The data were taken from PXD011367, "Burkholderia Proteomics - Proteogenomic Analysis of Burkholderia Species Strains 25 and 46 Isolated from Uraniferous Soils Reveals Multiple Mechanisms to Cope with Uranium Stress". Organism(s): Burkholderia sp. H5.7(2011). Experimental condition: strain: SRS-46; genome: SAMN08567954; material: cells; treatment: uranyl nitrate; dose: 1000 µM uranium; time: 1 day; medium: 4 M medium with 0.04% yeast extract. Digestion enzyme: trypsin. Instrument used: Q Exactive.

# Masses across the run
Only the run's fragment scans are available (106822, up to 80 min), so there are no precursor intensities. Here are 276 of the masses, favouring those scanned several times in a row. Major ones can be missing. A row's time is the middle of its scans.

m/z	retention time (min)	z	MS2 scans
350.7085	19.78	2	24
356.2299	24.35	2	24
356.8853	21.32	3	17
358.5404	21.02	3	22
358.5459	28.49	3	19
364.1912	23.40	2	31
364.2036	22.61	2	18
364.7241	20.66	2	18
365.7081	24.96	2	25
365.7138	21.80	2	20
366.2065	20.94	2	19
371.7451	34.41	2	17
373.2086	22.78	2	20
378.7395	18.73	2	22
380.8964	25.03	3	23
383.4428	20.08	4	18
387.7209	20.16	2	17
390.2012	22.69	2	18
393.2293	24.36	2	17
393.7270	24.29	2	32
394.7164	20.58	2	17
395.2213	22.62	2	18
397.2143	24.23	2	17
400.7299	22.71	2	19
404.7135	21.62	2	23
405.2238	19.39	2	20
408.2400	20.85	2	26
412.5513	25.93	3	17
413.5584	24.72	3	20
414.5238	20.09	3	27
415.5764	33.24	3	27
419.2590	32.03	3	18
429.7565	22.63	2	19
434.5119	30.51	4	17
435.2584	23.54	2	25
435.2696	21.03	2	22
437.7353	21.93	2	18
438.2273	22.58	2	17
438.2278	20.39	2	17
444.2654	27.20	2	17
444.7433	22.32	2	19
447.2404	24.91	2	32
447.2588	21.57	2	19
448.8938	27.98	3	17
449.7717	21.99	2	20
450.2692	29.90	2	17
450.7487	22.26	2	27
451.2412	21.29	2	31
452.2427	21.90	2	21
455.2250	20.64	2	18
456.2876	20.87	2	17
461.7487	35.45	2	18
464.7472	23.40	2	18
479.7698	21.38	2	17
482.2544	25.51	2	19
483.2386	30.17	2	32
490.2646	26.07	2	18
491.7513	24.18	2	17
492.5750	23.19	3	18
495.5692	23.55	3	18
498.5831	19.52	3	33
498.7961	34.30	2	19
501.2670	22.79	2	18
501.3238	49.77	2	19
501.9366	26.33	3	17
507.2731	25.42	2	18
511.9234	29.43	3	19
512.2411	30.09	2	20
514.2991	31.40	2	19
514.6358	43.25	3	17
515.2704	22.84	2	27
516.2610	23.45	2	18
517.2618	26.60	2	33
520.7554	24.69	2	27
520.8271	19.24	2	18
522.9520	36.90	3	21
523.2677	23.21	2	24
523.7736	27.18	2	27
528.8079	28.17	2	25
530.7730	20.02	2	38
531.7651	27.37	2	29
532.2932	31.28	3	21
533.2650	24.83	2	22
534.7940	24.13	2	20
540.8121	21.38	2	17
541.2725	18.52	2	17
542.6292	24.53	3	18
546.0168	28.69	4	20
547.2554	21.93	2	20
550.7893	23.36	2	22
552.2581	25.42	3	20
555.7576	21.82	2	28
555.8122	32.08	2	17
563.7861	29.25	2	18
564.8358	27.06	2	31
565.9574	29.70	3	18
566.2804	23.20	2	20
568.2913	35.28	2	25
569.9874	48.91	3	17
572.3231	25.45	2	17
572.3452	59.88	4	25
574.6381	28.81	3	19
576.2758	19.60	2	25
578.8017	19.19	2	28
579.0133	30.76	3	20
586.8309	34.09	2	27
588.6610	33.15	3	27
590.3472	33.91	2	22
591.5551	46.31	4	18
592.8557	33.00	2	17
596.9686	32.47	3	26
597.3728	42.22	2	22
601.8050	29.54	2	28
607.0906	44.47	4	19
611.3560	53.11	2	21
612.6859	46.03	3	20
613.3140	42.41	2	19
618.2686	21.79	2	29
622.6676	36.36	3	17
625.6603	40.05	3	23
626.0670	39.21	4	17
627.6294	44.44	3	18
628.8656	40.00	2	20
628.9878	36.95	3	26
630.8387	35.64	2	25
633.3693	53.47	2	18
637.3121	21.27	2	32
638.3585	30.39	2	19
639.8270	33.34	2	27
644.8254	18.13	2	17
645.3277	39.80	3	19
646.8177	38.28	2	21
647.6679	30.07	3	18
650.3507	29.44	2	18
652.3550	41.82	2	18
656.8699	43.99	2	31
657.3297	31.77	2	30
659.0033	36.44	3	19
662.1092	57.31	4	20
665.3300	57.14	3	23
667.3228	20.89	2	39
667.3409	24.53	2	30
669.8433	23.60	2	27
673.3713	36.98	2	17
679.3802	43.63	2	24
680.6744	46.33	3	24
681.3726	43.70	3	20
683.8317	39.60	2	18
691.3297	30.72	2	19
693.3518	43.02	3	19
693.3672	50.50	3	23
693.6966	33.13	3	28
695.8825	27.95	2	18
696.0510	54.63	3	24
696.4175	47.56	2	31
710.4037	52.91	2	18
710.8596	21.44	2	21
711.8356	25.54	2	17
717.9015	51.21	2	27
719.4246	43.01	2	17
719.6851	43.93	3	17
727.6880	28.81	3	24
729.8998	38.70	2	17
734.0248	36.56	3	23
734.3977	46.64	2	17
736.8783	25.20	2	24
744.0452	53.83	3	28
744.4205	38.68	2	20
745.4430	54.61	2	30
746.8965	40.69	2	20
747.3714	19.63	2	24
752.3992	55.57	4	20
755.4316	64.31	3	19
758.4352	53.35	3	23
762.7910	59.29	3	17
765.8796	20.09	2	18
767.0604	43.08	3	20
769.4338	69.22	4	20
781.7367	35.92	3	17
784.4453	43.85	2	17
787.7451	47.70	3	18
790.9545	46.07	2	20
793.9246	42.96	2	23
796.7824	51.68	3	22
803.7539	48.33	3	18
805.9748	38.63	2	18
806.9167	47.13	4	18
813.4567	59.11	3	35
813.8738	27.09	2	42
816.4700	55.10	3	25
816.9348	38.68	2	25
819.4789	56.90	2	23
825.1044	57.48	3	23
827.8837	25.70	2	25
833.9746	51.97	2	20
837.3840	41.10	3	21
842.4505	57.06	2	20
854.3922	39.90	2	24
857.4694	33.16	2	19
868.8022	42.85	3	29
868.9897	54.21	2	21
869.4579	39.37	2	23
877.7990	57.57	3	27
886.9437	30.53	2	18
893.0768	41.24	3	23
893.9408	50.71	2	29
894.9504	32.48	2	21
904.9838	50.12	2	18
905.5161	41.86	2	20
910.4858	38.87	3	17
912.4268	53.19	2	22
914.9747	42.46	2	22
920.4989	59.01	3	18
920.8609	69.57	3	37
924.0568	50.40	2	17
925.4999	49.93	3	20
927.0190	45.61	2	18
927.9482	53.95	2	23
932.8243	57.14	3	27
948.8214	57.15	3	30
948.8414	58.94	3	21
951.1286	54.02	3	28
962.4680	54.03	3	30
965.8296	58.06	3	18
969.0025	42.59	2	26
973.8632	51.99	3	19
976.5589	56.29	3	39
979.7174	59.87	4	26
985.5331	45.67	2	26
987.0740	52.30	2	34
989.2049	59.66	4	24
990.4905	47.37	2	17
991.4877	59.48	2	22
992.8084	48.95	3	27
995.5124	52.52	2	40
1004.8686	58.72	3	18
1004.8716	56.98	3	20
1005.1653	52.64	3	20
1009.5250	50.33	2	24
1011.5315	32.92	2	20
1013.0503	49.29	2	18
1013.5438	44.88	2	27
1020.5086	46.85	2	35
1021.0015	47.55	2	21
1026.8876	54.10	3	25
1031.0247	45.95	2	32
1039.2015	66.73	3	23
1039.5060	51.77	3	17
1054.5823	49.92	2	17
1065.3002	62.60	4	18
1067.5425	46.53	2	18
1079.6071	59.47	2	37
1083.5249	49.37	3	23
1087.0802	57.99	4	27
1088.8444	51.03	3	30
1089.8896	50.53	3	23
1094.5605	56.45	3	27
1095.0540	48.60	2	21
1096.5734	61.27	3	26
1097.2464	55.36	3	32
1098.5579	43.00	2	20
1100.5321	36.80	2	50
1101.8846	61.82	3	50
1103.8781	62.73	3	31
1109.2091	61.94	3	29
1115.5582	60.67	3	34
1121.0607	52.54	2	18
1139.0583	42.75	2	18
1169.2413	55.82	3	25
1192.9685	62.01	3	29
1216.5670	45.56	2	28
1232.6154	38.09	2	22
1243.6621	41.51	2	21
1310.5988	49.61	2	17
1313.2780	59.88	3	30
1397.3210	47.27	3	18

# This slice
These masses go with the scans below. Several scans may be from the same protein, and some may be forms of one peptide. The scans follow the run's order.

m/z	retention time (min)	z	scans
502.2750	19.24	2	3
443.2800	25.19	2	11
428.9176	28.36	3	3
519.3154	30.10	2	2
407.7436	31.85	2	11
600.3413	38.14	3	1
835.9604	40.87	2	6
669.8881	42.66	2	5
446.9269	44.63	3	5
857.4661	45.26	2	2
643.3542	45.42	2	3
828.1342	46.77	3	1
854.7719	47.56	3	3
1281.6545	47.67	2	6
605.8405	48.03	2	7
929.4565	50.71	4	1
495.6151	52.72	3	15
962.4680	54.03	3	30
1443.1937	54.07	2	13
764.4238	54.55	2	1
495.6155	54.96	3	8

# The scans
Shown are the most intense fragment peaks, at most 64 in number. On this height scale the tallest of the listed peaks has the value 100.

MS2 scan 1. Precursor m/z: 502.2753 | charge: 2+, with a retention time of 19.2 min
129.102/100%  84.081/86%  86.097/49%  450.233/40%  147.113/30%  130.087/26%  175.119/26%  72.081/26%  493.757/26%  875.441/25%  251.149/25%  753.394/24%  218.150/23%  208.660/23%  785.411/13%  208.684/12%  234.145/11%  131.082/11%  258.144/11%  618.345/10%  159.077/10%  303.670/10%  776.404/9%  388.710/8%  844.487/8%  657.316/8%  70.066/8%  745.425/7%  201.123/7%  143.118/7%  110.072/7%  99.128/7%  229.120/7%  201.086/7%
Shortlist:
  KEQGVDLSK | 99%
Labelled peaks:
129.102/100% [y1-H2O]  84.081/86% [K-NH3 immonium]  86.097/49% [L/I immonium]  450.233/40% [unassigned]  147.113/30% [y1]  130.087/26% [y1-NH3]  175.119/26% [unassigned]  72.081/26% [V immonium]  493.757/26% [parent-NH3++]  875.441/25% [y8]  251.149/25% [unassigned]  753.394/24% [unassigned]  218.150/23% [unassigned]  208.660/23% [unassigned]  785.411/13% [unassigned]  208.684/12% [unassigned]  234.145/11% [y2]  131.082/11% [unassigned]  258.144/11% [b2]  618.345/10% [y6]  159.077/10% [unassigned]  303.670/10% [unassigned]  776.404/9% [unassigned]  388.710/8% [unassigned]  844.487/8% [unassigned]  657.316/8% [b6]  70.066/8% [unassigned]  745.425/7% [unassigned]  201.123/7% [unassigned]  143.118/7% [unassigned]  110.072/7% [unassigned]  99.128/7% [unassigned]  229.120/7% [unassigned]  201.086/7% [unassigned]

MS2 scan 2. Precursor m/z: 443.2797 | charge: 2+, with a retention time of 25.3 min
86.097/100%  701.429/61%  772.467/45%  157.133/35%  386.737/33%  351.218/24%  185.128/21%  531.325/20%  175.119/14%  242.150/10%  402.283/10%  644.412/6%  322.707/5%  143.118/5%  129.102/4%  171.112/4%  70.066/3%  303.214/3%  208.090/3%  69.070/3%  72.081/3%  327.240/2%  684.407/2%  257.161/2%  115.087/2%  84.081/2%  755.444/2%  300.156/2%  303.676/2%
Shortlist:
  IAGLEVKR | 99%
Labelled peaks:
86.097/100% [L/I immonium]  701.429/61% [y6]  772.467/45% [y7]  157.133/35% [a2]  386.737/33% [y7++]  351.218/24% [y6++]  185.128/21% [b2]  531.325/20% [y4]  175.119/14% [y1]  242.150/10% [b3]  402.283/10% [y3]  644.412/6% [y5]  322.707/5% [y5++]  143.118/5% [internal GL-CO]  129.102/4% [unassigned]  171.112/4% [internal GL]  70.066/3% [unassigned]  303.214/3% [y2]  208.090/3% [unassigned]  69.070/3% [unassigned]  72.081/3% [V immonium]  327.240/2% [unassigned]  684.407/2% [y6-NH3]  257.161/2% [y4-H2O++]  115.087/2% [unassigned]  84.081/2% [K-NH3 immonium]  755.444/2% [y7-NH3]  300.156/2% [internal GLE]  303.676/2% [unassigned]

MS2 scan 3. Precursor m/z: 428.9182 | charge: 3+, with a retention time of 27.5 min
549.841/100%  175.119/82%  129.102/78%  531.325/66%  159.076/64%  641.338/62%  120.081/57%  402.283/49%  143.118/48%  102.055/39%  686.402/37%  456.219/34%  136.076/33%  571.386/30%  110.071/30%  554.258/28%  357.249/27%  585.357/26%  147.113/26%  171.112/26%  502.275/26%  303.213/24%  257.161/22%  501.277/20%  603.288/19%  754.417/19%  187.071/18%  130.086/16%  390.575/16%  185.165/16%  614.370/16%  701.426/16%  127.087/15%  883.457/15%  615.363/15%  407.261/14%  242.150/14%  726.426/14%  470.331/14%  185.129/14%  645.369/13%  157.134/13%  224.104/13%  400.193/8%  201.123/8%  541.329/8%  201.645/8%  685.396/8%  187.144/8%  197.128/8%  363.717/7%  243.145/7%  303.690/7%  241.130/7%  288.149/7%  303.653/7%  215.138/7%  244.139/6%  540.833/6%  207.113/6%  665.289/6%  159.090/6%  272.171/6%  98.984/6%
Compared with scan 2, the neutral mass is about 399.19 Da heavier. Shared peaks include that scan's y1, y2, y3, y4 and y6. Moved by the same mass: that scan's b3 to 641.338 (b7 here).
Shortlist:
  DAGRIAGLEVKR | 99%
Labelled peaks:
549.841/100% [y10++]  175.119/82% [y1]  129.102/78% [unassigned]  531.325/66% [y4]  159.076/64% [a2]  641.338/62% [b7]  120.081/57% [unassigned]  402.283/49% [y3]  143.118/48% [internal GL-CO]  102.055/39% [E immonium]  686.402/37% [unassigned]  456.219/34% [unassigned]  136.076/33% [unassigned]  571.386/30% [unassigned]  110.071/30% [unassigned]  554.258/28% [unassigned]  357.249/27% [unassigned]  585.357/26% [y11++]  147.113/26% [unassigned]  171.112/26% [internal GL]  502.275/26% [unassigned]  303.213/24% [y2]  257.161/22% [y4-H2O++]  501.277/20% [unassigned]  603.288/19% [unassigned]  754.417/19% [b8]  187.071/18% [b2]  130.086/16% [unassigned]  390.575/16% [y11+++]  185.165/16% [unassigned]  614.370/16% [unassigned]  701.426/16% [y6]  127.087/15% [unassigned]  883.457/15% [b9]  615.363/15% [unassigned]  407.261/14% [unassigned]  242.150/14% [internal IAG]  726.426/14% [a8]  470.331/14% [unassigned]  185.129/14% [internal IA]  645.369/13% [unassigned]  157.134/13% [internal IA-CO]  224.104/13% [unassigned]  400.193/8% [b4]  201.123/8% [unassigned]  541.329/8% [y10-NH3++]  201.645/8% [y3++]  685.396/8% [unassigned]  187.144/8% [unassigned]  197.128/8% [unassigned]  363.717/7% [unassigned]  243.145/7% [unassigned]  303.690/7% [unassigned]  241.130/7% [unassigned]  288.149/7% [unassigned]  303.653/7% [unassigned]  215.138/7% [unassigned]  244.139/6% [unassigned]  540.833/6% [y10-H2O++]  207.113/6% [unassigned]  665.289/6% [unassigned]  159.090/6% [unassigned]  272.171/6% [unassigned]  98.984/6% [unassigned]

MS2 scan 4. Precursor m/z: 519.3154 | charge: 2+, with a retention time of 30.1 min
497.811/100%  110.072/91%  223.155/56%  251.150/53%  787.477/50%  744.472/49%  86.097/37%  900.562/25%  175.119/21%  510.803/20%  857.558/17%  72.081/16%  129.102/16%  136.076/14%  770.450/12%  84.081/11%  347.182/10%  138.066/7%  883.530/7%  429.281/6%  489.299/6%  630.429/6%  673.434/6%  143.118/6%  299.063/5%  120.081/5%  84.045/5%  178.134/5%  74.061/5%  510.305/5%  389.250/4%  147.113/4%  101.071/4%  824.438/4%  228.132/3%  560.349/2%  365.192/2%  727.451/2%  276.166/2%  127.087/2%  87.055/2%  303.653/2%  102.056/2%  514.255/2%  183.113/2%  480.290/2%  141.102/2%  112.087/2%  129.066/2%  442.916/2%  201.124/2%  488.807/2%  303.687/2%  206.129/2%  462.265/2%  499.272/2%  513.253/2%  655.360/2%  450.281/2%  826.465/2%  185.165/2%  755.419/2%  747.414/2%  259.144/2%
Shortlist:
  HLNLK[Carbamyl]ITR | 90%
Labelled peaks:
497.811/100% [unassigned]  110.072/91% [H immonium]  223.155/56% [a2]  251.150/53% [b2]  787.477/50% [y6]  744.472/49% [unassigned]  86.097/37% [L/I immonium]  900.562/25% [y7]  175.119/21% [y1]  510.803/20% [parent-NH3++]  857.558/17% [unassigned]  72.081/16% [unassigned]  129.102/16% [unassigned]  136.076/14% [unassigned]  770.450/12% [y6-NH3]  84.081/11% [unassigned]  347.182/10% [b3-H2O]  138.066/7% [unassigned]  883.530/7% [y7-NH3]  429.281/6% [unassigned]  489.299/6% [unassigned]  630.429/6% [unassigned]  673.434/6% [y5]  143.118/6% [unassigned]  299.063/5% [unassigned]  120.081/5% [unassigned]  84.045/5% [unassigned]  178.134/5% [unassigned]  74.061/5% [T immonium]  510.305/5% [parent-H2O++]  389.250/4% [y3]  147.113/4% [unassigned]  101.071/4% [unassigned]  824.438/4% [unassigned]  228.132/3% [unassigned]  560.349/2% [y4]  365.192/2% [b3]  727.451/2% [unassigned]  276.166/2% [y2]  127.087/2% [unassigned]  87.055/2% [N immonium]  303.653/2% [unassigned]  102.056/2% [unassigned]  514.255/2% [unassigned]  183.113/2% [unassigned]  480.290/2% [unassigned]  141.102/2% [unassigned]  112.087/2% [R-NH3 immonium]  129.066/2% [unassigned]  442.916/2% [unassigned]  201.124/2% [unassigned]  488.807/2% [unassigned]  303.687/2% [unassigned]  206.129/2% [unassigned]  462.265/2% [unassigned]  499.272/2% [unassigned]  513.253/2% [unassigned]  655.360/2% [unassigned]  450.281/2% [unassigned]  826.465/2% [unassigned]  185.165/2% [unassigned]  755.419/2% [unassigned]  747.414/2% [unassigned]  259.144/2% [unassigned]

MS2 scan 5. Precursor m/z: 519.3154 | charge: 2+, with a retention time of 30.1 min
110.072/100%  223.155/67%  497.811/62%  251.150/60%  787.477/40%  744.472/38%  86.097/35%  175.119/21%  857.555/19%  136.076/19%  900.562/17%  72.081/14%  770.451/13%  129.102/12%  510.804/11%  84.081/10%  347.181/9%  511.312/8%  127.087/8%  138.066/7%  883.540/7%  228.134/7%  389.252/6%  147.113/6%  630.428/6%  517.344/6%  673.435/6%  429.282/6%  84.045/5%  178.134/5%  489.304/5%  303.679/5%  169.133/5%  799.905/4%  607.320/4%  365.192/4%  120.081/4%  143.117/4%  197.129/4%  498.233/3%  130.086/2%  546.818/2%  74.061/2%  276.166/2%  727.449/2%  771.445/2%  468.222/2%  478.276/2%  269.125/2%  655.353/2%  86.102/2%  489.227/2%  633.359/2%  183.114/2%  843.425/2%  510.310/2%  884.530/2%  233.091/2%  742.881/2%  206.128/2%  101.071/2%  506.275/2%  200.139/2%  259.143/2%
The same precursor as scan 4 and at about the same time. Shared peaks include that scan's b2, b3, y1, y2, y3, y5, y6 and y7.
Shortlist:
  HLNLK[Carbamyl]ITR | 85%
  other | 15%
Labelled peaks:
110.072/100% [H immonium]  223.155/67% [a2]  497.811/62% [unassigned]  251.150/60% [b2]  787.477/40% [y6]  744.472/38% [unassigned]  86.097/35% [L/I immonium]  175.119/21% [y1]  857.555/19% [unassigned]  136.076/19% [unassigned]  900.562/17% [y7]  72.081/14% [unassigned]  770.451/13% [y6-NH3]  129.102/12% [unassigned]  510.804/11% [parent-NH3++]  84.081/10% [unassigned]  347.181/9% [b3-H2O]  511.312/8% [unassigned]  127.087/8% [unassigned]  138.066/7% [unassigned]  883.540/7% [y7-NH3]  228.134/7% [internal LN]  389.252/6% [y3]  147.113/6% [unassigned]  630.428/6% [unassigned]  517.344/6% [unassigned]  673.435/6% [y5]  429.282/6% [unassigned]  84.045/5% [unassigned]  178.134/5% [unassigned]  489.304/5% [unassigned]  303.679/5% [unassigned]  169.133/5% [unassigned]  799.905/4% [unassigned]  607.320/4% [unassigned]  365.192/4% [b3]  120.081/4% [unassigned]  143.117/4% [unassigned]  197.129/4% [unassigned]  498.233/3% [unassigned]  130.086/2% [unassigned]  546.818/2% [unassigned]  74.061/2% [T immonium]  276.166/2% [y2]  727.449/2% [unassigned]  771.445/2% [unassigned]  468.222/2% [unassigned]  478.276/2% [b4]  269.125/2% [unassigned]  655.353/2% [unassigned]  86.102/2% [unassigned]  489.227/2% [unassigned]  633.359/2% [unassigned]  183.114/2% [unassigned]  843.425/2% [unassigned]  510.310/2% [parent-H2O++]  884.530/2% [unassigned]  233.091/2% [unassigned]  742.881/2% [unassigned]  206.128/2% [unassigned]  101.071/2% [unassigned]  506.275/2% [unassigned]  200.139/2% [internal LN-CO]  259.143/2% [y2-NH3]

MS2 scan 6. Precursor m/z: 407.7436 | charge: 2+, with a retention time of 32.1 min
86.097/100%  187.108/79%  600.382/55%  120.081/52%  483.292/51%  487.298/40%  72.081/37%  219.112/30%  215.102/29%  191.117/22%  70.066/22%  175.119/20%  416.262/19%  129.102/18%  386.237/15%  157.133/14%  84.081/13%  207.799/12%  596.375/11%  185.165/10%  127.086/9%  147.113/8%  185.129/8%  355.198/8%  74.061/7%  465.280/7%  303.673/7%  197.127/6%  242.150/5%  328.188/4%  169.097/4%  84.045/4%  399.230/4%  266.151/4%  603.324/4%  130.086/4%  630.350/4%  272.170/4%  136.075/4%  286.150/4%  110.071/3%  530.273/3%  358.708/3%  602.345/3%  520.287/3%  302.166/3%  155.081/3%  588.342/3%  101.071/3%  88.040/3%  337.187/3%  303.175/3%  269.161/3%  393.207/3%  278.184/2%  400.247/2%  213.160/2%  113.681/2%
Shortlist:
  DVLALQR | 95%
Labelled peaks:
86.097/100% [L/I immonium]  187.108/79% [a2]  600.382/55% [y5]  120.081/52% [unassigned]  483.292/51% [unassigned]  487.298/40% [y4]  72.081/37% [V immonium]  219.112/30% [unassigned]  215.102/29% [b2]  191.117/22% [unassigned]  70.066/22% [unassigned]  175.119/20% [y1]  416.262/19% [y3]  129.102/18% [unassigned]  386.237/15% [unassigned]  157.133/14% [internal LA-CO]  84.081/13% [unassigned]  207.799/12% [unassigned]  596.375/11% [unassigned]  185.165/10% [internal VL-CO]  127.086/9% [unassigned]  147.113/8% [unassigned]  185.129/8% [internal LA]  355.198/8% [unassigned]  74.061/7% [unassigned]  465.280/7% [unassigned]  303.673/7% [unassigned]  197.127/6% [unassigned]  242.150/5% [internal LQ]  328.188/4% [b3]  169.097/4% [unassigned]  84.045/4% [Q-NH3 immonium]  399.230/4% [unassigned]  266.151/4% [unassigned]  603.324/4% [unassigned]  130.086/4% [unassigned]  630.350/4% [unassigned]  272.170/4% [unassigned]  136.075/4% [unassigned]  286.150/4% [y2-NH3]  110.071/3% [unassigned]  530.273/3% [unassigned]  358.708/3% [unassigned]  602.345/3% [unassigned]  520.287/3% [unassigned]  302.166/3% [unassigned]  155.081/3% [unassigned]  588.342/3% [unassigned]  101.071/3% [Q immonium]  88.040/3% [a1]  337.187/3% [unassigned]  303.175/3% [y2]  269.161/3% [unassigned]  393.207/3% [unassigned]  278.184/2% [unassigned]  400.247/2% [unassigned]  213.160/2% [internal VL]  113.681/2% [unassigned]

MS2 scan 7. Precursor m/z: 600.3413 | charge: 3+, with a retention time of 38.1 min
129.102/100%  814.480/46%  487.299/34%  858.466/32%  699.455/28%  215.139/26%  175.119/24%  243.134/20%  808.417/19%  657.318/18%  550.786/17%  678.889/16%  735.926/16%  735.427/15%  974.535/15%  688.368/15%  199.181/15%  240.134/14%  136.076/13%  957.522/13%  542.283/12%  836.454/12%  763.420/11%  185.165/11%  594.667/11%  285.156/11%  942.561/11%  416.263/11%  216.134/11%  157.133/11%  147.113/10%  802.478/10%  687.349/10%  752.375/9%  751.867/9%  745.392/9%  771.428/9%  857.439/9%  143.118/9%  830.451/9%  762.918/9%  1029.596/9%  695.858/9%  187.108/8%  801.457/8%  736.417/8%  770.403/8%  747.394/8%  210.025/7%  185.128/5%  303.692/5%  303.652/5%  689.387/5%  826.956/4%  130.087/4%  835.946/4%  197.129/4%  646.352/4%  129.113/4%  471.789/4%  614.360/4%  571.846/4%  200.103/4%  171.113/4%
Compared with scan 1, the neutral mass is about 795.47 Da heavier. Recurring here: that scan's b6. Shifted by that mass: scan 1's y1 to 942.561 (y8 here), y2 to 1029.596 (y9 here).
Shortlist:
  KEQGVDLSKDVLALQR | 99%
Labelled peaks:
129.102/100% [unassigned]  814.480/46% [y7]  487.299/34% [y4]  858.466/32% [unassigned]  699.455/28% [y6]  215.139/26% [unassigned]  175.119/24% [y1]  243.134/20% [unassigned]  808.417/19% [unassigned]  657.318/18% [b6]  550.786/17% [b10++]  678.889/16% [y12++]  735.926/16% [unassigned]  735.427/15% [unassigned]  974.535/15% [unassigned]  688.368/15% [unassigned]  199.181/15% [unassigned]  240.134/14% [b2-H2O]  136.076/13% [unassigned]  957.522/13% [unassigned]  542.283/12% [b5]  836.454/12% [unassigned]  763.420/11% [y14-NH3++ iso1]  185.165/11% [unassigned]  594.667/11% [parent-NH3+++]  285.156/11% [internal QGV]  942.561/11% [y8]  416.263/11% [y3]  216.134/11% [unassigned]  157.133/11% [unassigned]  147.113/10% [unassigned]  802.478/10% [unassigned]  687.349/10% [unassigned]  752.375/9% [unassigned]  751.867/9% [unassigned]  745.392/9% [unassigned]  771.428/9% [y14++]  857.439/9% [b8]  143.118/9% [unassigned]  830.451/9% [unassigned]  762.918/9% [y14-NH3++]  1029.596/9% [y9]  695.858/9% [unassigned]  187.108/8% [unassigned]  801.457/8% [unassigned]  736.417/8% [unassigned]  770.403/8% [b7]  747.394/8% [unassigned]  210.025/7% [unassigned]  185.128/5% [unassigned]  303.692/5% [unassigned]  303.652/5% [unassigned]  689.387/5% [unassigned]  826.956/4% [y15-H2O++]  130.087/4% [unassigned]  835.946/4% [y15++]  197.129/4% [unassigned]  646.352/4% [unassigned]  129.113/4% [R immonium]  471.789/4% [y8++]  614.360/4% [unassigned]  571.846/4% [y10++]  200.103/4% [unassigned]  171.113/4% [unassigned]

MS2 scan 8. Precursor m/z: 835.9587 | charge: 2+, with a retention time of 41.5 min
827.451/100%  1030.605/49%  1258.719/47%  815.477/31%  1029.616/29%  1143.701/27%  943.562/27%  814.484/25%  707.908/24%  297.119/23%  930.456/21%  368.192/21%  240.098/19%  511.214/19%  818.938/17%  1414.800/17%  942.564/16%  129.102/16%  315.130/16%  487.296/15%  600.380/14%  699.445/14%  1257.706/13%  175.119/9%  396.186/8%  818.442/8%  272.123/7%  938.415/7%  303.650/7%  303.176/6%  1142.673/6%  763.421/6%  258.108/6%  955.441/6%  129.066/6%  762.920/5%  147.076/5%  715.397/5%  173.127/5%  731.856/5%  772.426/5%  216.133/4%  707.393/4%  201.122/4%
Compared with scan 7, the neutral mass is about 128.10 Da lighter. Shared peaks include that scan's y1, y4, y6, y7, y8 and y9. Moved by the same mass, divided by the ion's charge: that scan's y14++ to 707.393 (y13++ here).
Shortlist:
  EQGVDLSKDVLALQR | 99%
Labelled peaks:
827.451/100% [parent-NH3++]  1030.605/49% [unassigned]  1258.719/47% [unassigned]  815.477/31% [unassigned]  1029.616/29% [y9]  1143.701/27% [unassigned]  943.562/27% [unassigned]  814.484/25% [y7]  707.908/24% [unassigned]  297.119/23% [b3-H2O]  930.456/21% [unassigned]  368.192/21% [unassigned]  240.098/19% [b2-H2O]  511.214/19% [b5-H2O]  818.938/17% [unassigned]  1414.800/17% [unassigned]  942.564/16% [y8]  129.102/16% [unassigned]  315.130/16% [b3]  487.296/15% [y4]  600.380/14% [y5]  699.445/14% [y6]  1257.706/13% [y11]  175.119/9% [y1]  396.186/8% [b4-H2O]  818.442/8% [unassigned]  272.123/7% [internal GVD]  938.415/7% [unassigned]  303.650/7% [unassigned]  303.176/6% [y2]  1142.673/6% [y10]  763.421/6% [y14-NH3++ iso1]  258.108/6% [b2]  955.441/6% [b9-NH3]  129.066/6% [unassigned]  762.920/5% [y14-NH3++]  147.076/5% [unassigned]  715.397/5% [unassigned]  173.127/5% [internal LS-CO]  731.856/5% [unassigned]  772.426/5% [unassigned]  216.133/4% [internal SK]  707.393/4% [y13++]  201.122/4% [internal LS]

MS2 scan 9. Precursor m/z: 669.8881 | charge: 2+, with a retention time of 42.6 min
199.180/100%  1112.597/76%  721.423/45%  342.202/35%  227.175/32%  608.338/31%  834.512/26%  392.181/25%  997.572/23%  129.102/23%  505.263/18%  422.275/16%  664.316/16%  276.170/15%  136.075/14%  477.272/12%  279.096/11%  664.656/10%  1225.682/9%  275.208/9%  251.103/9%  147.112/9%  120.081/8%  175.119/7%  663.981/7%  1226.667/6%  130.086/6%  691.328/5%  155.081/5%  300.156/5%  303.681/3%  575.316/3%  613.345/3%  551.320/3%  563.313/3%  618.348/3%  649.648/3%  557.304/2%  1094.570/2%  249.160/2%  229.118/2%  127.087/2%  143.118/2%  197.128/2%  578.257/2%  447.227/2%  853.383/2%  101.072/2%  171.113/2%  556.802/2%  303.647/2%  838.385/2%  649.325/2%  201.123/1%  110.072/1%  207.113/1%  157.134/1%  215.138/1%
Shortlist:
  IIDYIIGEFKK | 50%
  IIDYLIGEFKK | 50%
These differ only by I and L, which have the same mass.
Labelled peaks under the best match:
199.180/100% [a2]  1112.597/76% [y9]  721.423/45% [y6]  342.202/35% [b3]  227.175/32% [b2]  608.338/31% [y5]  834.512/26% [y7]  392.181/25% [internal IDY]  997.572/23% [y8]  129.102/23% [y1-H2O]  505.263/18% [b4]  422.275/16% [y3]  664.316/16% [unassigned]  276.170/15% [internal FK]  136.075/14% [Y immonium]  477.272/12% [a4]  279.096/11% [internal DY]  664.656/10% [unassigned]  1225.682/9% [y10]  275.208/9% [y2]  251.103/9% [internal DY-CO]  147.112/9% [y1]  120.081/8% [F immonium]  175.119/7% [unassigned]  663.981/7% [unassigned]  1226.667/6% [unassigned]  130.086/6% [y1-NH3]  691.328/5% [unassigned]  155.081/5% [unassigned]  300.156/5% [internal IGE]  303.681/3% [unassigned]  575.316/3% [unassigned]  613.345/3% [y10++]  551.320/3% [y4]  563.313/3% [unassigned]  618.348/3% [b5]  649.648/3% [unassigned]  557.304/2% [unassigned]  1094.570/2% [unassigned]  249.160/2% [unassigned]  229.118/2% [internal ID]  127.087/2% [unassigned]  143.118/2% [internal IG-CO]  197.128/2% [unassigned]  578.257/2% [unassigned]  447.227/2% [internal IGEF]  853.383/2% [unassigned]  101.072/2% [unassigned]  171.113/2% [internal IG]  556.802/2% [y9++]  303.647/2% [unassigned]  838.385/2% [unassigned]  649.325/2% [unassigned]  201.123/1% [internal ID-CO]  110.072/1% [unassigned]  207.113/1% [unassigned]  157.134/1% [unassigned]  215.138/1% [unassigned]

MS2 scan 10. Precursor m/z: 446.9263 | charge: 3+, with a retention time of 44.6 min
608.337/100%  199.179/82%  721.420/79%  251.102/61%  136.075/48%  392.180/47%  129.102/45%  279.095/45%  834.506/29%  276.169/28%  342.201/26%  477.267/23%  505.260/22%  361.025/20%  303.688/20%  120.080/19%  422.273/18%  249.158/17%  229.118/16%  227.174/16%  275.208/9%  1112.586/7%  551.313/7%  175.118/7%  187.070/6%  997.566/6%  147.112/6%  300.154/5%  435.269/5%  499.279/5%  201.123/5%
Shortlist:
  IIDYIIGEFKK | 50%
  IIDYLIGEFKK | 50%
These differ only by I and L, which have the same mass.
Labelled peaks under the best match:
608.337/100% [y5]  199.179/82% [a2]  721.420/79% [y6]  251.102/61% [internal DY-CO]  136.075/48% [Y immonium]  392.180/47% [internal IDY]  129.102/45% [y1-H2O]  279.095/45% [internal DY]  834.506/29% [y7]  276.169/28% [internal FK]  342.201/26% [b3]  477.267/23% [a4]  505.260/22% [b4]  361.025/20% [unassigned]  303.688/20% [unassigned]  120.080/19% [F immonium]  422.273/18% [y3]  249.158/17% [unassigned]  229.118/16% [internal ID]  227.174/16% [b2]  275.208/9% [y2]  1112.586/7% [y9]  551.313/7% [y4]  175.118/7% [unassigned]  187.070/6% [internal GE]  997.566/6% [y8]  147.112/6% [y1]  300.154/5% [internal IGE]  435.269/5% [unassigned]  499.279/5% [unassigned]  201.123/5% [internal ID-CO]

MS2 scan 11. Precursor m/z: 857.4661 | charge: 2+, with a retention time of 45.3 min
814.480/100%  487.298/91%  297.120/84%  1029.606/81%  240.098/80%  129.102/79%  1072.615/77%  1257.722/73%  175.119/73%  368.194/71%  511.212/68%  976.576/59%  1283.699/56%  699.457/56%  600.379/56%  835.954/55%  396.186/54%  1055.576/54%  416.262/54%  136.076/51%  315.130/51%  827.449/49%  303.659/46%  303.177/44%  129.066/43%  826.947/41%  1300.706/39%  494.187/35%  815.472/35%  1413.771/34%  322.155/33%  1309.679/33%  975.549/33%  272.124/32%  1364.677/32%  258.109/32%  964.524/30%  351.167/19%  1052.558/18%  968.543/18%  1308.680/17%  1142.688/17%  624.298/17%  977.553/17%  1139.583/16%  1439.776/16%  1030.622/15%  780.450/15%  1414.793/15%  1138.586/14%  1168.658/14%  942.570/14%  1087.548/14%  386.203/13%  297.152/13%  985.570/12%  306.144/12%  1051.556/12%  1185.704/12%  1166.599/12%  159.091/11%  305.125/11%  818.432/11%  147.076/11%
Against scan 8, this peptide measures about 43.01 Da heavier. Shared peaks include scan 8's b2, b3, y1, y2, y4, y5, y6 and y7. Moved by the same mass: that scan's y8 to 985.570, y9 to 1072.615, y10 to 1185.704, y11 to 1300.706.
Shortlist:
  EQGVDLSK[Carbamyl]DVLALQR | 90%
Labelled peaks:
814.480/100% [y7]  487.298/91% [y4]  297.120/84% [b3-H2O]  1029.606/81% [unassigned]  240.098/80% [b2-H2O]  129.102/79% [unassigned]  1072.615/77% [y9]  1257.722/73% [unassigned]  175.119/73% [y1]  368.194/71% [unassigned]  511.212/68% [b5-H2O]  976.576/59% [unassigned]  1283.699/56% [y11-NH3]  699.457/56% [y6]  600.379/56% [y5]  835.954/55% [unassigned]  396.186/54% [b4-H2O]  1055.576/54% [y9-NH3]  416.262/54% [y3]  136.076/51% [unassigned]  315.130/51% [b3]  827.449/49% [unassigned]  303.659/46% [unassigned]  303.177/44% [y2]  129.066/43% [unassigned]  826.947/41% [unassigned]  1300.706/39% [y11]  494.187/35% [unassigned]  815.472/35% [unassigned]  1413.771/34% [unassigned]  322.155/33% [unassigned]  1309.679/33% [unassigned]  975.549/33% [unassigned]  272.124/32% [internal GVD]  1364.677/32% [unassigned]  258.109/32% [b2]  964.524/30% [unassigned]  351.167/19% [unassigned]  1052.558/18% [unassigned]  968.543/18% [y8-NH3]  1308.680/17% [unassigned]  1142.688/17% [unassigned]  624.298/17% [b6-H2O]  977.553/17% [unassigned]  1139.583/16% [unassigned]  1439.776/16% [y13-NH3]  1030.622/15% [unassigned]  780.450/15% [unassigned]  1414.793/15% [unassigned]  1138.586/14% [unassigned]  1168.658/14% [y10-NH3]  942.570/14% [unassigned]  1087.548/14% [unassigned]  386.203/13% [internal K[Carbamyl]DV]  297.152/13% [unassigned]  985.570/12% [y8]  306.144/12% [unassigned]  1051.556/12% [unassigned]  1185.704/12% [y10]  1166.599/12% [unassigned]  159.091/11% [unassigned]  305.125/11% [unassigned]  818.432/11% [unassigned]  147.076/11% [unassigned]

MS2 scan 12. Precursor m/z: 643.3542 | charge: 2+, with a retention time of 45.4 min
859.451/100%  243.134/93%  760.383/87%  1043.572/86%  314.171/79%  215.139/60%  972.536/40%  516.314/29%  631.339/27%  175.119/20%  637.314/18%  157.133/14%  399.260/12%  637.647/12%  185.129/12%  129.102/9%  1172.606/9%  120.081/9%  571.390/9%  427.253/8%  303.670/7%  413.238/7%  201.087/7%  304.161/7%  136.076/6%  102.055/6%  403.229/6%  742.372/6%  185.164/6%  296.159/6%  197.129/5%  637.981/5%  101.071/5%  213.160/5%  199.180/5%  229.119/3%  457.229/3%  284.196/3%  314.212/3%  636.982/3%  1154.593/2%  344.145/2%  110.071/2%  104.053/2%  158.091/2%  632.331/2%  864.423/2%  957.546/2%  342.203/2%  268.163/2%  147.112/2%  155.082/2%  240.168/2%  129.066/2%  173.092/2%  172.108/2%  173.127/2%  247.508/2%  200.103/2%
Shortlist:
  LEALVEDLVER | 99%
Labelled peaks:
859.451/100% [y7]  243.134/93% [b2]  760.383/87% [y6]  1043.572/86% [y9]  314.171/79% [b3]  215.139/60% [a2]  972.536/40% [y8]  516.314/29% [y4]  631.339/27% [y5]  175.119/20% [y1]  637.314/18% [unassigned]  157.133/14% [internal AL-CO]  399.260/12% [a4]  637.647/12% [unassigned]  185.129/12% [internal AL]  129.102/9% [unassigned]  1172.606/9% [y10]  120.081/9% [unassigned]  571.390/9% [unassigned]  427.253/8% [b4]  303.670/7% [unassigned]  413.238/7% [internal EALV]  201.087/7% [internal EA]  304.161/7% [y2]  136.076/6% [unassigned]  102.055/6% [E immonium]  403.229/6% [y3]  742.372/6% [y6-H2O]  185.164/6% [internal LV-CO]  296.159/6% [b3-H2O]  197.129/5% [unassigned]  637.981/5% [unassigned]  101.071/5% [unassigned]  213.160/5% [internal LV]  199.180/5% [unassigned]  229.119/3% [internal VE]  457.229/3% [internal LVED]  284.196/3% [internal ALV]  314.212/3% [unassigned]  636.982/3% [unassigned]  1154.593/2% [y10-H2O]  344.145/2% [internal VED]  110.071/2% [unassigned]  104.053/2% [unassigned]  158.091/2% [y1-NH3]  632.331/2% [unassigned]  864.423/2% [unassigned]  957.546/2% [unassigned]  342.203/2% [internal LVE]  268.163/2% [unassigned]  147.112/2% [unassigned]  155.082/2% [unassigned]  240.168/2% [unassigned]  129.066/2% [unassigned]  173.092/2% [internal EA-CO]  172.108/2% [unassigned]  173.127/2% [unassigned]  247.508/2% [unassigned]  200.103/2% [unassigned]

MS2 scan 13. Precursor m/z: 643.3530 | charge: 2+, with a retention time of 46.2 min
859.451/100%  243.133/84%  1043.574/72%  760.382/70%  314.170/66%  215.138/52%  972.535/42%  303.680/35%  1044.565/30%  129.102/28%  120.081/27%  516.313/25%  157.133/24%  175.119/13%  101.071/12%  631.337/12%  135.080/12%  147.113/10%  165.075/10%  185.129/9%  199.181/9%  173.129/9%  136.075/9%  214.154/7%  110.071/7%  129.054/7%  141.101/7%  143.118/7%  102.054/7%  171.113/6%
The same precursor as scan 12. The peaks in common include that scan's b3, y1, y4, y5, y6, y7, y8 and y9.
Shortlist:
  LEALVEDLVER | 99%
Labelled peaks:
859.451/100% [y7]  243.133/84% [b2]  1043.574/72% [y9]  760.382/70% [y6]  314.170/66% [b3]  215.138/52% [a2]  972.535/42% [y8]  303.680/35% [unassigned]  1044.565/30% [unassigned]  129.102/28% [unassigned]  120.081/27% [unassigned]  516.313/25% [y4]  157.133/24% [internal AL-CO]  175.119/13% [y1]  101.071/12% [unassigned]  631.337/12% [y5]  135.080/12% [unassigned]  147.113/10% [unassigned]  165.075/10% [unassigned]  185.129/9% [internal AL]  199.181/9% [unassigned]  173.129/9% [unassigned]  136.075/9% [unassigned]  214.154/7% [unassigned]  110.071/7% [unassigned]  129.054/7% [unassigned]  141.101/7% [unassigned]  143.118/7% [unassigned]  102.054/7% [E immonium]  171.113/6% [unassigned]

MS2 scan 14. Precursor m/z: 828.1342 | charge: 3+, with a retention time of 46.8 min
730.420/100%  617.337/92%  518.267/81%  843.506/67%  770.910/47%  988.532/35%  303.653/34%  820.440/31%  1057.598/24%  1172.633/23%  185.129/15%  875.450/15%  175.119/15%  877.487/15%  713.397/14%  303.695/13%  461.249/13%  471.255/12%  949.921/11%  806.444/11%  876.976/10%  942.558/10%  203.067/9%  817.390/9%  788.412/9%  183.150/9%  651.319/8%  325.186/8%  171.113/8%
Shortlist:
  IAIKDAGVKVSDIDDVILVGGQTR | 90%
Labelled peaks:
730.420/100% [y7]  617.337/92% [y6]  518.267/81% [y5]  843.506/67% [y8]  770.910/47% [b15++]  988.532/35% [unassigned]  303.653/34% [unassigned]  820.440/31% [b16++]  1057.598/24% [y10]  1172.633/23% [y11]  185.129/15% [b2]  875.450/15% [unassigned]  175.119/15% [y1]  877.487/15% [unassigned]  713.397/14% [b14++]  303.695/13% [unassigned]  461.249/13% [y4]  471.255/12% [unassigned]  949.921/11% [unassigned]  806.444/11% [unassigned]  876.976/10% [b17++]  942.558/10% [y9]  203.067/9% [internal SD]  817.390/9% [unassigned]  788.412/9% [unassigned]  183.150/9% [unassigned]  651.319/8% [unassigned]  325.186/8% [unassigned]  171.113/8% [unassigned]

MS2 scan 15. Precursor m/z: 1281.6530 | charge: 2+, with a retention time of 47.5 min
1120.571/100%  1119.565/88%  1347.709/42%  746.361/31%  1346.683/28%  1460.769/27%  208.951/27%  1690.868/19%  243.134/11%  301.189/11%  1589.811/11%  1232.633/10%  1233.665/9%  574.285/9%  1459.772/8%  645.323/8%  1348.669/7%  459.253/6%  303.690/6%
Shortlist:
  IELSSSQQTEINLPYITADASGPK | 90%
Labelled peaks:
1120.571/100% [y11 iso1]  1119.565/88% [y11]  1347.709/42% [unassigned]  746.361/31% [y8]  1346.683/28% [y13]  1460.769/27% [unassigned]  208.951/27% [unassigned]  1690.868/19% [unassigned]  243.134/11% [b2]  301.189/11% [y3]  1589.811/11% [unassigned]  1232.633/10% [y12]  1233.665/9% [unassigned]  574.285/9% [y6]  1459.772/8% [y14]  645.323/8% [y7]  1348.669/7% [unassigned]  459.253/6% [y5]  303.690/6% [unassigned]

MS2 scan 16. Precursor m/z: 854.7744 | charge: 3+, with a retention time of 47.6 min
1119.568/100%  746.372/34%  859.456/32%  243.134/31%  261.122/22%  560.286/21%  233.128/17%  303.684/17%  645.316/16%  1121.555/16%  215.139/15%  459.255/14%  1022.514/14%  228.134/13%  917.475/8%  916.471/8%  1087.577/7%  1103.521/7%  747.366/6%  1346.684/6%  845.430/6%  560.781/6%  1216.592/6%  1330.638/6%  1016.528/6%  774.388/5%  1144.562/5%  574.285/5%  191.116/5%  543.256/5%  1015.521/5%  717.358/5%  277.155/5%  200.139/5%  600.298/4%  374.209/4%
The same neutral mass as scan 15, in a different charge state and at about the same time. Shared peaks include scan 15's b2, y5, y6, y7, y8, y11 and y13.
Shortlist:
  IELSSSQQTEINLPYITADASGPK | 99%
Labelled peaks:
1119.568/100% [y11]  746.372/34% [y8]  859.456/32% [y9]  243.134/31% [b2]  261.122/22% [internal PY]  560.286/21% [y11++]  233.128/17% [internal PY-CO]  303.684/17% [unassigned]  645.316/16% [y7]  1121.555/16% [unassigned]  215.139/15% [a2]  459.255/14% [y5]  1022.514/14% [y10]  228.134/13% [internal IN]  917.475/8% [unassigned]  916.471/8% [unassigned]  1087.577/7% [unassigned]  1103.521/7% [b10]  747.366/6% [unassigned]  1346.684/6% [y13]  845.430/6% [y16++]  560.781/6% [unassigned]  1216.592/6% [b11]  1330.638/6% [b12]  1016.528/6% [unassigned]  774.388/5% [unassigned]  1144.562/5% [unassigned]  574.285/5% [y6]  191.116/5% [unassigned]  543.256/5% [unassigned]  1015.521/5% [unassigned]  717.358/5% [unassigned]  277.155/5% [internal YI]  200.139/5% [internal IN-CO]  600.298/4% [unassigned]  374.209/4% [internal LPY]

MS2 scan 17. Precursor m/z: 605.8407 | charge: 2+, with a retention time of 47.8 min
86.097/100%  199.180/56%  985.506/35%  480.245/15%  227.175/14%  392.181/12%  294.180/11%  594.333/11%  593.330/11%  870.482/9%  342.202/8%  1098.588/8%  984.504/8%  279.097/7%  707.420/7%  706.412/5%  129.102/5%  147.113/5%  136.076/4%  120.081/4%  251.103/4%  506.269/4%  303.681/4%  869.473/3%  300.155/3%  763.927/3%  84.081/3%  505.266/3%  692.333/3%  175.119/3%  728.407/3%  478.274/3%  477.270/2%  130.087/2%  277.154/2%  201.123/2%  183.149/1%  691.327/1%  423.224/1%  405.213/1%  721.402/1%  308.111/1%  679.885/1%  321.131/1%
Shortlist:
  IIDYIIGEFK | 50%
  IIDYLIGEFK | 50%
These differ only by I and L, which have the same mass.
Labelled peaks under the best match:
86.097/100% [L/I immonium]  199.180/56% [a2]  985.506/35% [unassigned]  480.245/15% [y4]  227.175/14% [b2]  392.181/12% [internal IDY]  294.180/11% [y2]  594.333/11% [unassigned]  593.330/11% [y5]  870.482/9% [unassigned]  342.202/8% [b3]  1098.588/8% [unassigned]  984.504/8% [y8]  279.097/7% [internal DY]  707.420/7% [unassigned]  706.412/5% [y6]  129.102/5% [y1-H2O]  147.113/5% [y1]  136.076/4% [Y immonium]  120.081/4% [F immonium]  251.103/4% [internal DY-CO]  506.269/4% [unassigned]  303.681/4% [unassigned]  869.473/3% [y7]  300.155/3% [internal IGE]  763.927/3% [unassigned]  84.081/3% [K-NH3 immonium]  505.266/3% [b4]  692.333/3% [unassigned]  175.119/3% [unassigned]  728.407/3% [unassigned]  478.274/3% [unassigned]  477.270/2% [a4]  130.087/2% [y1-NH3]  277.154/2% [y2-NH3]  201.123/2% [unassigned]  183.149/1% [unassigned]  691.327/1% [unassigned]  423.224/1% [y3]  405.213/1% [y3-H2O]  721.402/1% [unassigned]  308.111/1% [unassigned]  679.885/1% [unassigned]  321.131/1% [unassigned]

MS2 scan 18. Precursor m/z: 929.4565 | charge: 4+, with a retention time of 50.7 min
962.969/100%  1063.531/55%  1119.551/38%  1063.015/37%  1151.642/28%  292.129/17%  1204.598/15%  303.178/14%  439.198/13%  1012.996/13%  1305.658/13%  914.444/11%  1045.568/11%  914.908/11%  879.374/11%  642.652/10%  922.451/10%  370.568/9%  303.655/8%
Shortlist:
  TAEDYLGEPVTEAVITVPAYFNDSQRQATKDAGR with an M+2 precursor | 60%
  other | 40%
Labelled peaks:
962.969/100% [y17++]  1063.531/55% [unassigned]  1119.551/38% [y20++]  1063.015/37% [y19++]  1151.642/28% [unassigned]  292.129/17% [unassigned]  1204.598/15% [y22++]  303.178/14% [y3]  439.198/13% [unassigned]  1012.996/13% [unassigned]  1305.658/13% [unassigned]  914.444/11% [y16++]  1045.568/11% [unassigned]  914.908/11% [unassigned]  879.374/11% [b8]  642.652/10% [unassigned]  922.451/10% [unassigned]  370.568/9% [unassigned]  303.655/8% [unassigned]

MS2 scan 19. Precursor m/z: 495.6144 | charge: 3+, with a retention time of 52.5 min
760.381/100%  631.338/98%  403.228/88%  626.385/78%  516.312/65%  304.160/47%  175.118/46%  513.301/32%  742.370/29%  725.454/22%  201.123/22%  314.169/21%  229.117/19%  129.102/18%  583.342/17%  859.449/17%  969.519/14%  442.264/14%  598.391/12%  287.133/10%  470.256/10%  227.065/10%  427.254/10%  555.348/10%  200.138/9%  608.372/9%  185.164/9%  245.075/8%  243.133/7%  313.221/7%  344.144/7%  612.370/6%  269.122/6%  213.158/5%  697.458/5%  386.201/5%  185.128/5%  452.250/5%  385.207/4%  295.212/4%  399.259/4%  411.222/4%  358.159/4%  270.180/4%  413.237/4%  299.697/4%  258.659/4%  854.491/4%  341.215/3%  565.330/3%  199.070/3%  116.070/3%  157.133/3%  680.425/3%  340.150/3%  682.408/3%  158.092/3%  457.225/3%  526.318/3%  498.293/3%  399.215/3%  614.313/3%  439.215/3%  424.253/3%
Against scan 12, this peptide measures about 199.13 Da heavier. The peaks in common include that scan's y1, y2, y3, y4, y5, y6 and y7. Shifted by that mass: scan 12's b2 to 442.264 (b4 here), b3 to 513.301 (b5 here), b4 to 626.385 (b6 here).
Shortlist:
  AKLEALVEDLVER | 99%
Labelled peaks:
760.381/100% [y6]  631.338/98% [y5]  403.228/88% [y3]  626.385/78% [b6]  516.312/65% [y4]  304.160/47% [y2]  175.118/46% [y1]  513.301/32% [b5]  742.370/29% [y6-H2O]  725.454/22% [b7]  201.123/22% [internal VE-CO]  314.169/21% [internal LEA]  229.117/19% [internal VE]  129.102/18% [unassigned]  583.342/17% [unassigned]  859.449/17% [y7]  969.519/14% [b9]  442.264/14% [b4]  598.391/12% [a6]  287.133/10% [y2-NH3]  470.256/10% [unassigned]  227.065/10% [internal ED-H2O]  427.254/10% [internal LEAL]  555.348/10% [unassigned]  200.138/9% [b2]  608.372/9% [b6-H2O]  185.164/9% [internal LV-CO]  245.075/8% [internal ED]  243.133/7% [internal LE]  313.221/7% [b3]  344.144/7% [internal VED]  612.370/6% [unassigned]  269.122/6% [unassigned]  213.158/5% [internal LV]  697.458/5% [a7]  386.201/5% [y3-NH3]  185.128/5% [internal AL]  452.250/5% [unassigned]  385.207/4% [unassigned]  295.212/4% [b3-H2O]  399.259/4% [unassigned]  411.222/4% [unassigned]  358.159/4% [internal EDL]  270.180/4% [unassigned]  413.237/4% [internal EALV]  299.697/4% [unassigned]  258.659/4% [y4++]  854.491/4% [b8]  341.215/3% [unassigned]  565.330/3% [unassigned]  199.070/3% [unassigned]  116.070/3% [unassigned]  157.133/3% [internal AL-CO]  680.425/3% [unassigned]  340.150/3% [internal EDL-H2O]  682.408/3% [unassigned]  158.092/3% [y1-NH3]  457.225/3% [internal LVED]  526.318/3% [unassigned]  498.293/3% [unassigned]  399.215/3% [unassigned]  614.313/3% [y5-NH3]  439.215/3% [unassigned]  424.253/3% [b4-H2O]

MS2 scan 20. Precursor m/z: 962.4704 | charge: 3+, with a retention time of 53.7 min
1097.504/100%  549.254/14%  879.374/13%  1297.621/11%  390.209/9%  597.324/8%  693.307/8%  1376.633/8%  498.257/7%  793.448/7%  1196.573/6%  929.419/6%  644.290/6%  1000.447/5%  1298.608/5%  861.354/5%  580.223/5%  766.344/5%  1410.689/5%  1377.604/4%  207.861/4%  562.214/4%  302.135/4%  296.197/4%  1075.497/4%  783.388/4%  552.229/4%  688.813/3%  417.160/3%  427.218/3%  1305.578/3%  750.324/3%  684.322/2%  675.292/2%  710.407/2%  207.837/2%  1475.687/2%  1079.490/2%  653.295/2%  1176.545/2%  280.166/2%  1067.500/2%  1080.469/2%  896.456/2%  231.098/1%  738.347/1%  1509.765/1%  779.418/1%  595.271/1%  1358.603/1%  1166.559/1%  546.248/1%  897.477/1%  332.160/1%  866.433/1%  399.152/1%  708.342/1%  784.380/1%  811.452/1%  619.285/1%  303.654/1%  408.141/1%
Shortlist:
  TAEDYLGEPVTEAVITVPAYFNDSQR | 99%
Labelled peaks:
1097.504/100% [y9]  549.254/14% [y9++]  879.374/13% [b8]  1297.621/11% [y11]  390.209/9% [y3]  597.324/8% [internal PVTEAV]  693.307/8% [b6]  1376.633/8% [b13]  498.257/7% [internal PVTEA]  793.448/7% [unassigned]  1196.573/6% [y10]  929.419/6% [y7]  644.290/6% [unassigned]  1000.447/5% [y8]  1298.608/5% [unassigned]  861.354/5% [b8-H2O]  580.223/5% [b5]  766.344/5% [y6]  1410.689/5% [y12]  1377.604/4% [unassigned]  207.861/4% [unassigned]  562.214/4% [b5-H2O]  302.135/4% [b3]  296.197/4% [unassigned]  1075.497/4% [b10]  783.388/4% [unassigned]  552.229/4% [a5]  688.813/3% [unassigned]  417.160/3% [b4]  427.218/3% [internal EPVT]  1305.578/3% [b12]  750.324/3% [b7]  684.322/2% [unassigned]  675.292/2% [b6-H2O]  710.407/2% [unassigned]  207.837/2% [unassigned]  1475.687/2% [b14]  1079.490/2% [y9-H2O]  653.295/2% [unassigned]  1176.545/2% [b11]  280.166/2% [unassigned]  1067.500/2% [unassigned]  1080.469/2% [y9-NH3]  896.456/2% [unassigned]  231.098/1% [internal TE]  738.347/1% [unassigned]  1509.765/1% [y13]  779.418/1% [unassigned]  595.271/1% [unassigned]  1358.603/1% [b13-H2O]  1166.559/1% [unassigned]  546.248/1% [unassigned]  897.477/1% [unassigned]  332.160/1% [internal PAY]  866.433/1% [unassigned]  399.152/1% [b4-H2O]  708.342/1% [unassigned]  784.380/1% [unassigned]  811.452/1% [unassigned]  619.285/1% [y5]  303.654/1% [unassigned]  408.141/1% [internal EDY]

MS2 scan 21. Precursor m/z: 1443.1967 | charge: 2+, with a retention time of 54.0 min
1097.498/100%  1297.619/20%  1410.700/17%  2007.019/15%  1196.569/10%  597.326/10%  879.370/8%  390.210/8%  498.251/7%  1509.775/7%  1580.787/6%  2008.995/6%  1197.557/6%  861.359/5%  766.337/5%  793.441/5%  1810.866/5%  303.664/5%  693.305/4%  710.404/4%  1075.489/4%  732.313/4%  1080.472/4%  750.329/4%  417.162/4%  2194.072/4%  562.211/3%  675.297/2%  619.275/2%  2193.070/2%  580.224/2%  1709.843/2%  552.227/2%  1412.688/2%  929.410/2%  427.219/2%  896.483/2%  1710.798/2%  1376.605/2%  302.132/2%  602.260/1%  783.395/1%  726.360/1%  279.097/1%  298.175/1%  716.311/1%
Same neutral mass as scan 20, in a different charge state and at about the same time. Shared peaks include that scan's y5, y6, y7, y9, y10, y11, y12 and y13.
Shortlist:
  TAEDYLGEPVTEAVITVPAYFNDSQR | 99%
Labelled peaks:
1097.498/100% [y9]  1297.619/20% [y11]  1410.700/17% [y12]  2007.019/15% [y18]  1196.569/10% [y10]  597.326/10% [internal PVTEAV]  879.370/8% [b8]  390.210/8% [y3]  498.251/7% [internal PVTEA]  1509.775/7% [y13]  1580.787/6% [y14]  2008.995/6% [unassigned]  1197.557/6% [unassigned]  861.359/5% [b8-H2O]  766.337/5% [y6]  793.441/5% [unassigned]  1810.866/5% [y16]  303.664/5% [unassigned]  693.305/4% [b6]  710.404/4% [unassigned]  1075.489/4% [b10]  732.313/4% [b7-H2O]  1080.472/4% [y9-NH3]  750.329/4% [b7]  417.162/4% [b4]  2194.072/4% [y20 iso1]  562.211/3% [b5-H2O]  675.297/2% [b6-H2O]  619.275/2% [y5]  2193.070/2% [y20]  580.224/2% [b5]  1709.843/2% [y15]  552.227/2% [a5]  1412.688/2% [unassigned]  929.410/2% [y7]  427.219/2% [internal EPVT]  896.483/2% [unassigned]  1710.798/2% [unassigned]  1376.605/2% [b13]  302.132/2% [b3]  602.260/1% [y5-NH3]  783.395/1% [unassigned]  726.360/1% [unassigned]  279.097/1% [internal DY]  298.175/1% [internal PVT]  716.311/1% [unassigned]

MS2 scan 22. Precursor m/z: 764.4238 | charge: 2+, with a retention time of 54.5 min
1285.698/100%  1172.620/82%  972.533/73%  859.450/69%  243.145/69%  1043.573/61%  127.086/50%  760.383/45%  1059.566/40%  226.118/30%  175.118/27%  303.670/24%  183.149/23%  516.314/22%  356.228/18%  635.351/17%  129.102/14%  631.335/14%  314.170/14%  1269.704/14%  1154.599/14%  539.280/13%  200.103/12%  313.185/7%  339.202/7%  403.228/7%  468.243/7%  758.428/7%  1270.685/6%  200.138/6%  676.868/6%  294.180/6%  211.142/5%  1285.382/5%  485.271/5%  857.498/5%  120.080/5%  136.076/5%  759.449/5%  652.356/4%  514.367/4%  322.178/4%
Compared with scan 19, the neutral mass is about 43.01 Da heavier. Recurring here: scan 19's y1, y3, y4, y5, y6 and y7. Moved by the same mass: that scan's b2 to 243.145, b3 to 356.228, b4 to 485.271.
Shortlist:
  AK[Carbamyl]LEALVEDLVER | 80%
  [Carbamyl]-AKLEALVEDLVER | 10%
Same sequence; the site is what is uncertain.
Labelled peaks under the best match:
1285.698/100% [y11]  1172.620/82% [y10]  972.533/73% [y8]  859.450/69% [y7]  243.145/69% [b2]  1043.573/61% [y9]  127.086/50% [unassigned]  760.383/45% [y6]  1059.566/40% [unassigned]  226.118/30% [b2-NH3]  175.118/27% [y1]  303.670/24% [unassigned]  183.149/23% [unassigned]  516.314/22% [y4]  356.228/18% [b3]  635.351/17% [unassigned]  129.102/14% [unassigned]  631.335/14% [y5]  314.170/14% [internal LEA]  1269.704/14% [unassigned]  1154.599/14% [y10-H2O]  539.280/13% [b5-NH3]  200.103/12% [unassigned]  313.185/7% [unassigned]  339.202/7% [b3-NH3]  403.228/7% [y3]  468.243/7% [b4-NH3]  758.428/7% [unassigned]  1270.685/6% [unassigned]  200.138/6% [unassigned]  676.868/6% [unassigned]  294.180/6% [unassigned]  211.142/5% [unassigned]  1285.382/5% [unassigned]  485.271/5% [b4]  857.498/5% [unassigned]  120.080/5% [unassigned]  136.076/5% [unassigned]  759.449/5% [unassigned]  652.356/4% [unassigned]  514.367/4% [unassigned]  322.178/4% [unassigned]

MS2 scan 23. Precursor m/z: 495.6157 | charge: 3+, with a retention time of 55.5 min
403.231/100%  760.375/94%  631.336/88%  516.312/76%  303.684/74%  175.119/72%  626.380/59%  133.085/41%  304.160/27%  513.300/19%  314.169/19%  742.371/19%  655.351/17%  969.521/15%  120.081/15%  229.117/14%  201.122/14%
The same precursor as scan 19, but 3 min later. Shared peaks include scan 19's b6, b9, y1, y2, y3, y4, y5 and y6.
Shortlist:
  AKLEALVEDLVER | 99%
Labelled peaks:
403.231/100% [y3]  760.375/94% [y6]  631.336/88% [y5]  516.312/76% [y4]  303.684/74% [unassigned]  175.119/72% [y1]  626.380/59% [b6]  133.085/41% [unassigned]  304.160/27% [y2]  513.300/19% [b5]  314.169/19% [internal LEA]  742.371/19% [y6-H2O]  655.351/17% [unassigned]  969.521/15% [b9]  120.081/15% [unassigned]  229.117/14% [internal VE]  201.122/14% [internal VE-CO]

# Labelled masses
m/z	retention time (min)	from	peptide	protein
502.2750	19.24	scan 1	KEQGVDLSK	dnaK
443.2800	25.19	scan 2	IAGLEVKR	dnaK
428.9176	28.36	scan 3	DAGRIAGLEVKR	dnaK
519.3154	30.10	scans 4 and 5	HLNLK[Carbamyl]ITR	dnaK
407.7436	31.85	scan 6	DVLALQR	dnaK
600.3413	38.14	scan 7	KEQGVDLSKDVLALQR	dnaK
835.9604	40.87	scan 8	EQGVDLSKDVLALQR	dnaK
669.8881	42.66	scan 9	IIDYIIGEFKK (I or L uncertain)	dnaK
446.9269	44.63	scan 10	IIDYIIGEFKK (I or L uncertain)	dnaK
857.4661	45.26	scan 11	EQGVDLSK[Carbamyl]DVLALQR	dnaK
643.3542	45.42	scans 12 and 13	LEALVEDLVER	dnaK
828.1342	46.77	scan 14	IAIKDAGVKVSDIDDVILVGGQTR	dnaK
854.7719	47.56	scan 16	IELSSSQQTEINLPYITADASGPK	dnaK
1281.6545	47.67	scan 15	IELSSSQQTEINLPYITADASGPK	dnaK
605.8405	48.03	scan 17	IIDYIIGEFK (I or L uncertain)	dnaK
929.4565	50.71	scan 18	TAEDYLGEPVTEAVITVPAYFNDSQRQATKDAGR with an M+2 precursor (uncertain)	dnaK, if the peptide is right
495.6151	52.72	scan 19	AKLEALVEDLVER	dnaK
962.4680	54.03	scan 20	TAEDYLGEPVTEAVITVPAYFNDSQR	dnaK
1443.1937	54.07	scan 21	TAEDYLGEPVTEAVITVPAYFNDSQR	dnaK
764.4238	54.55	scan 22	AK[Carbamyl]LEALVEDLVER (site uncertain)	dnaK
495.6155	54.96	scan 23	AKLEALVEDLVER	dnaK

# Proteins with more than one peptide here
- Scans 1, 2, 3, 4, 5, 6, 7, 8, 9, 10, 11, 12, 13, 14, 15, 16, 17, 19, 20, 21, 22 and 23: 14 peptides of Chaperone protein DnaK (dnaK, P42373, Burkholderia cepacia). These scans cover residues 127-152, 157-168, 238-263, 273-317 and 324-347 of its 650 residues. Scan 18 may belong here too.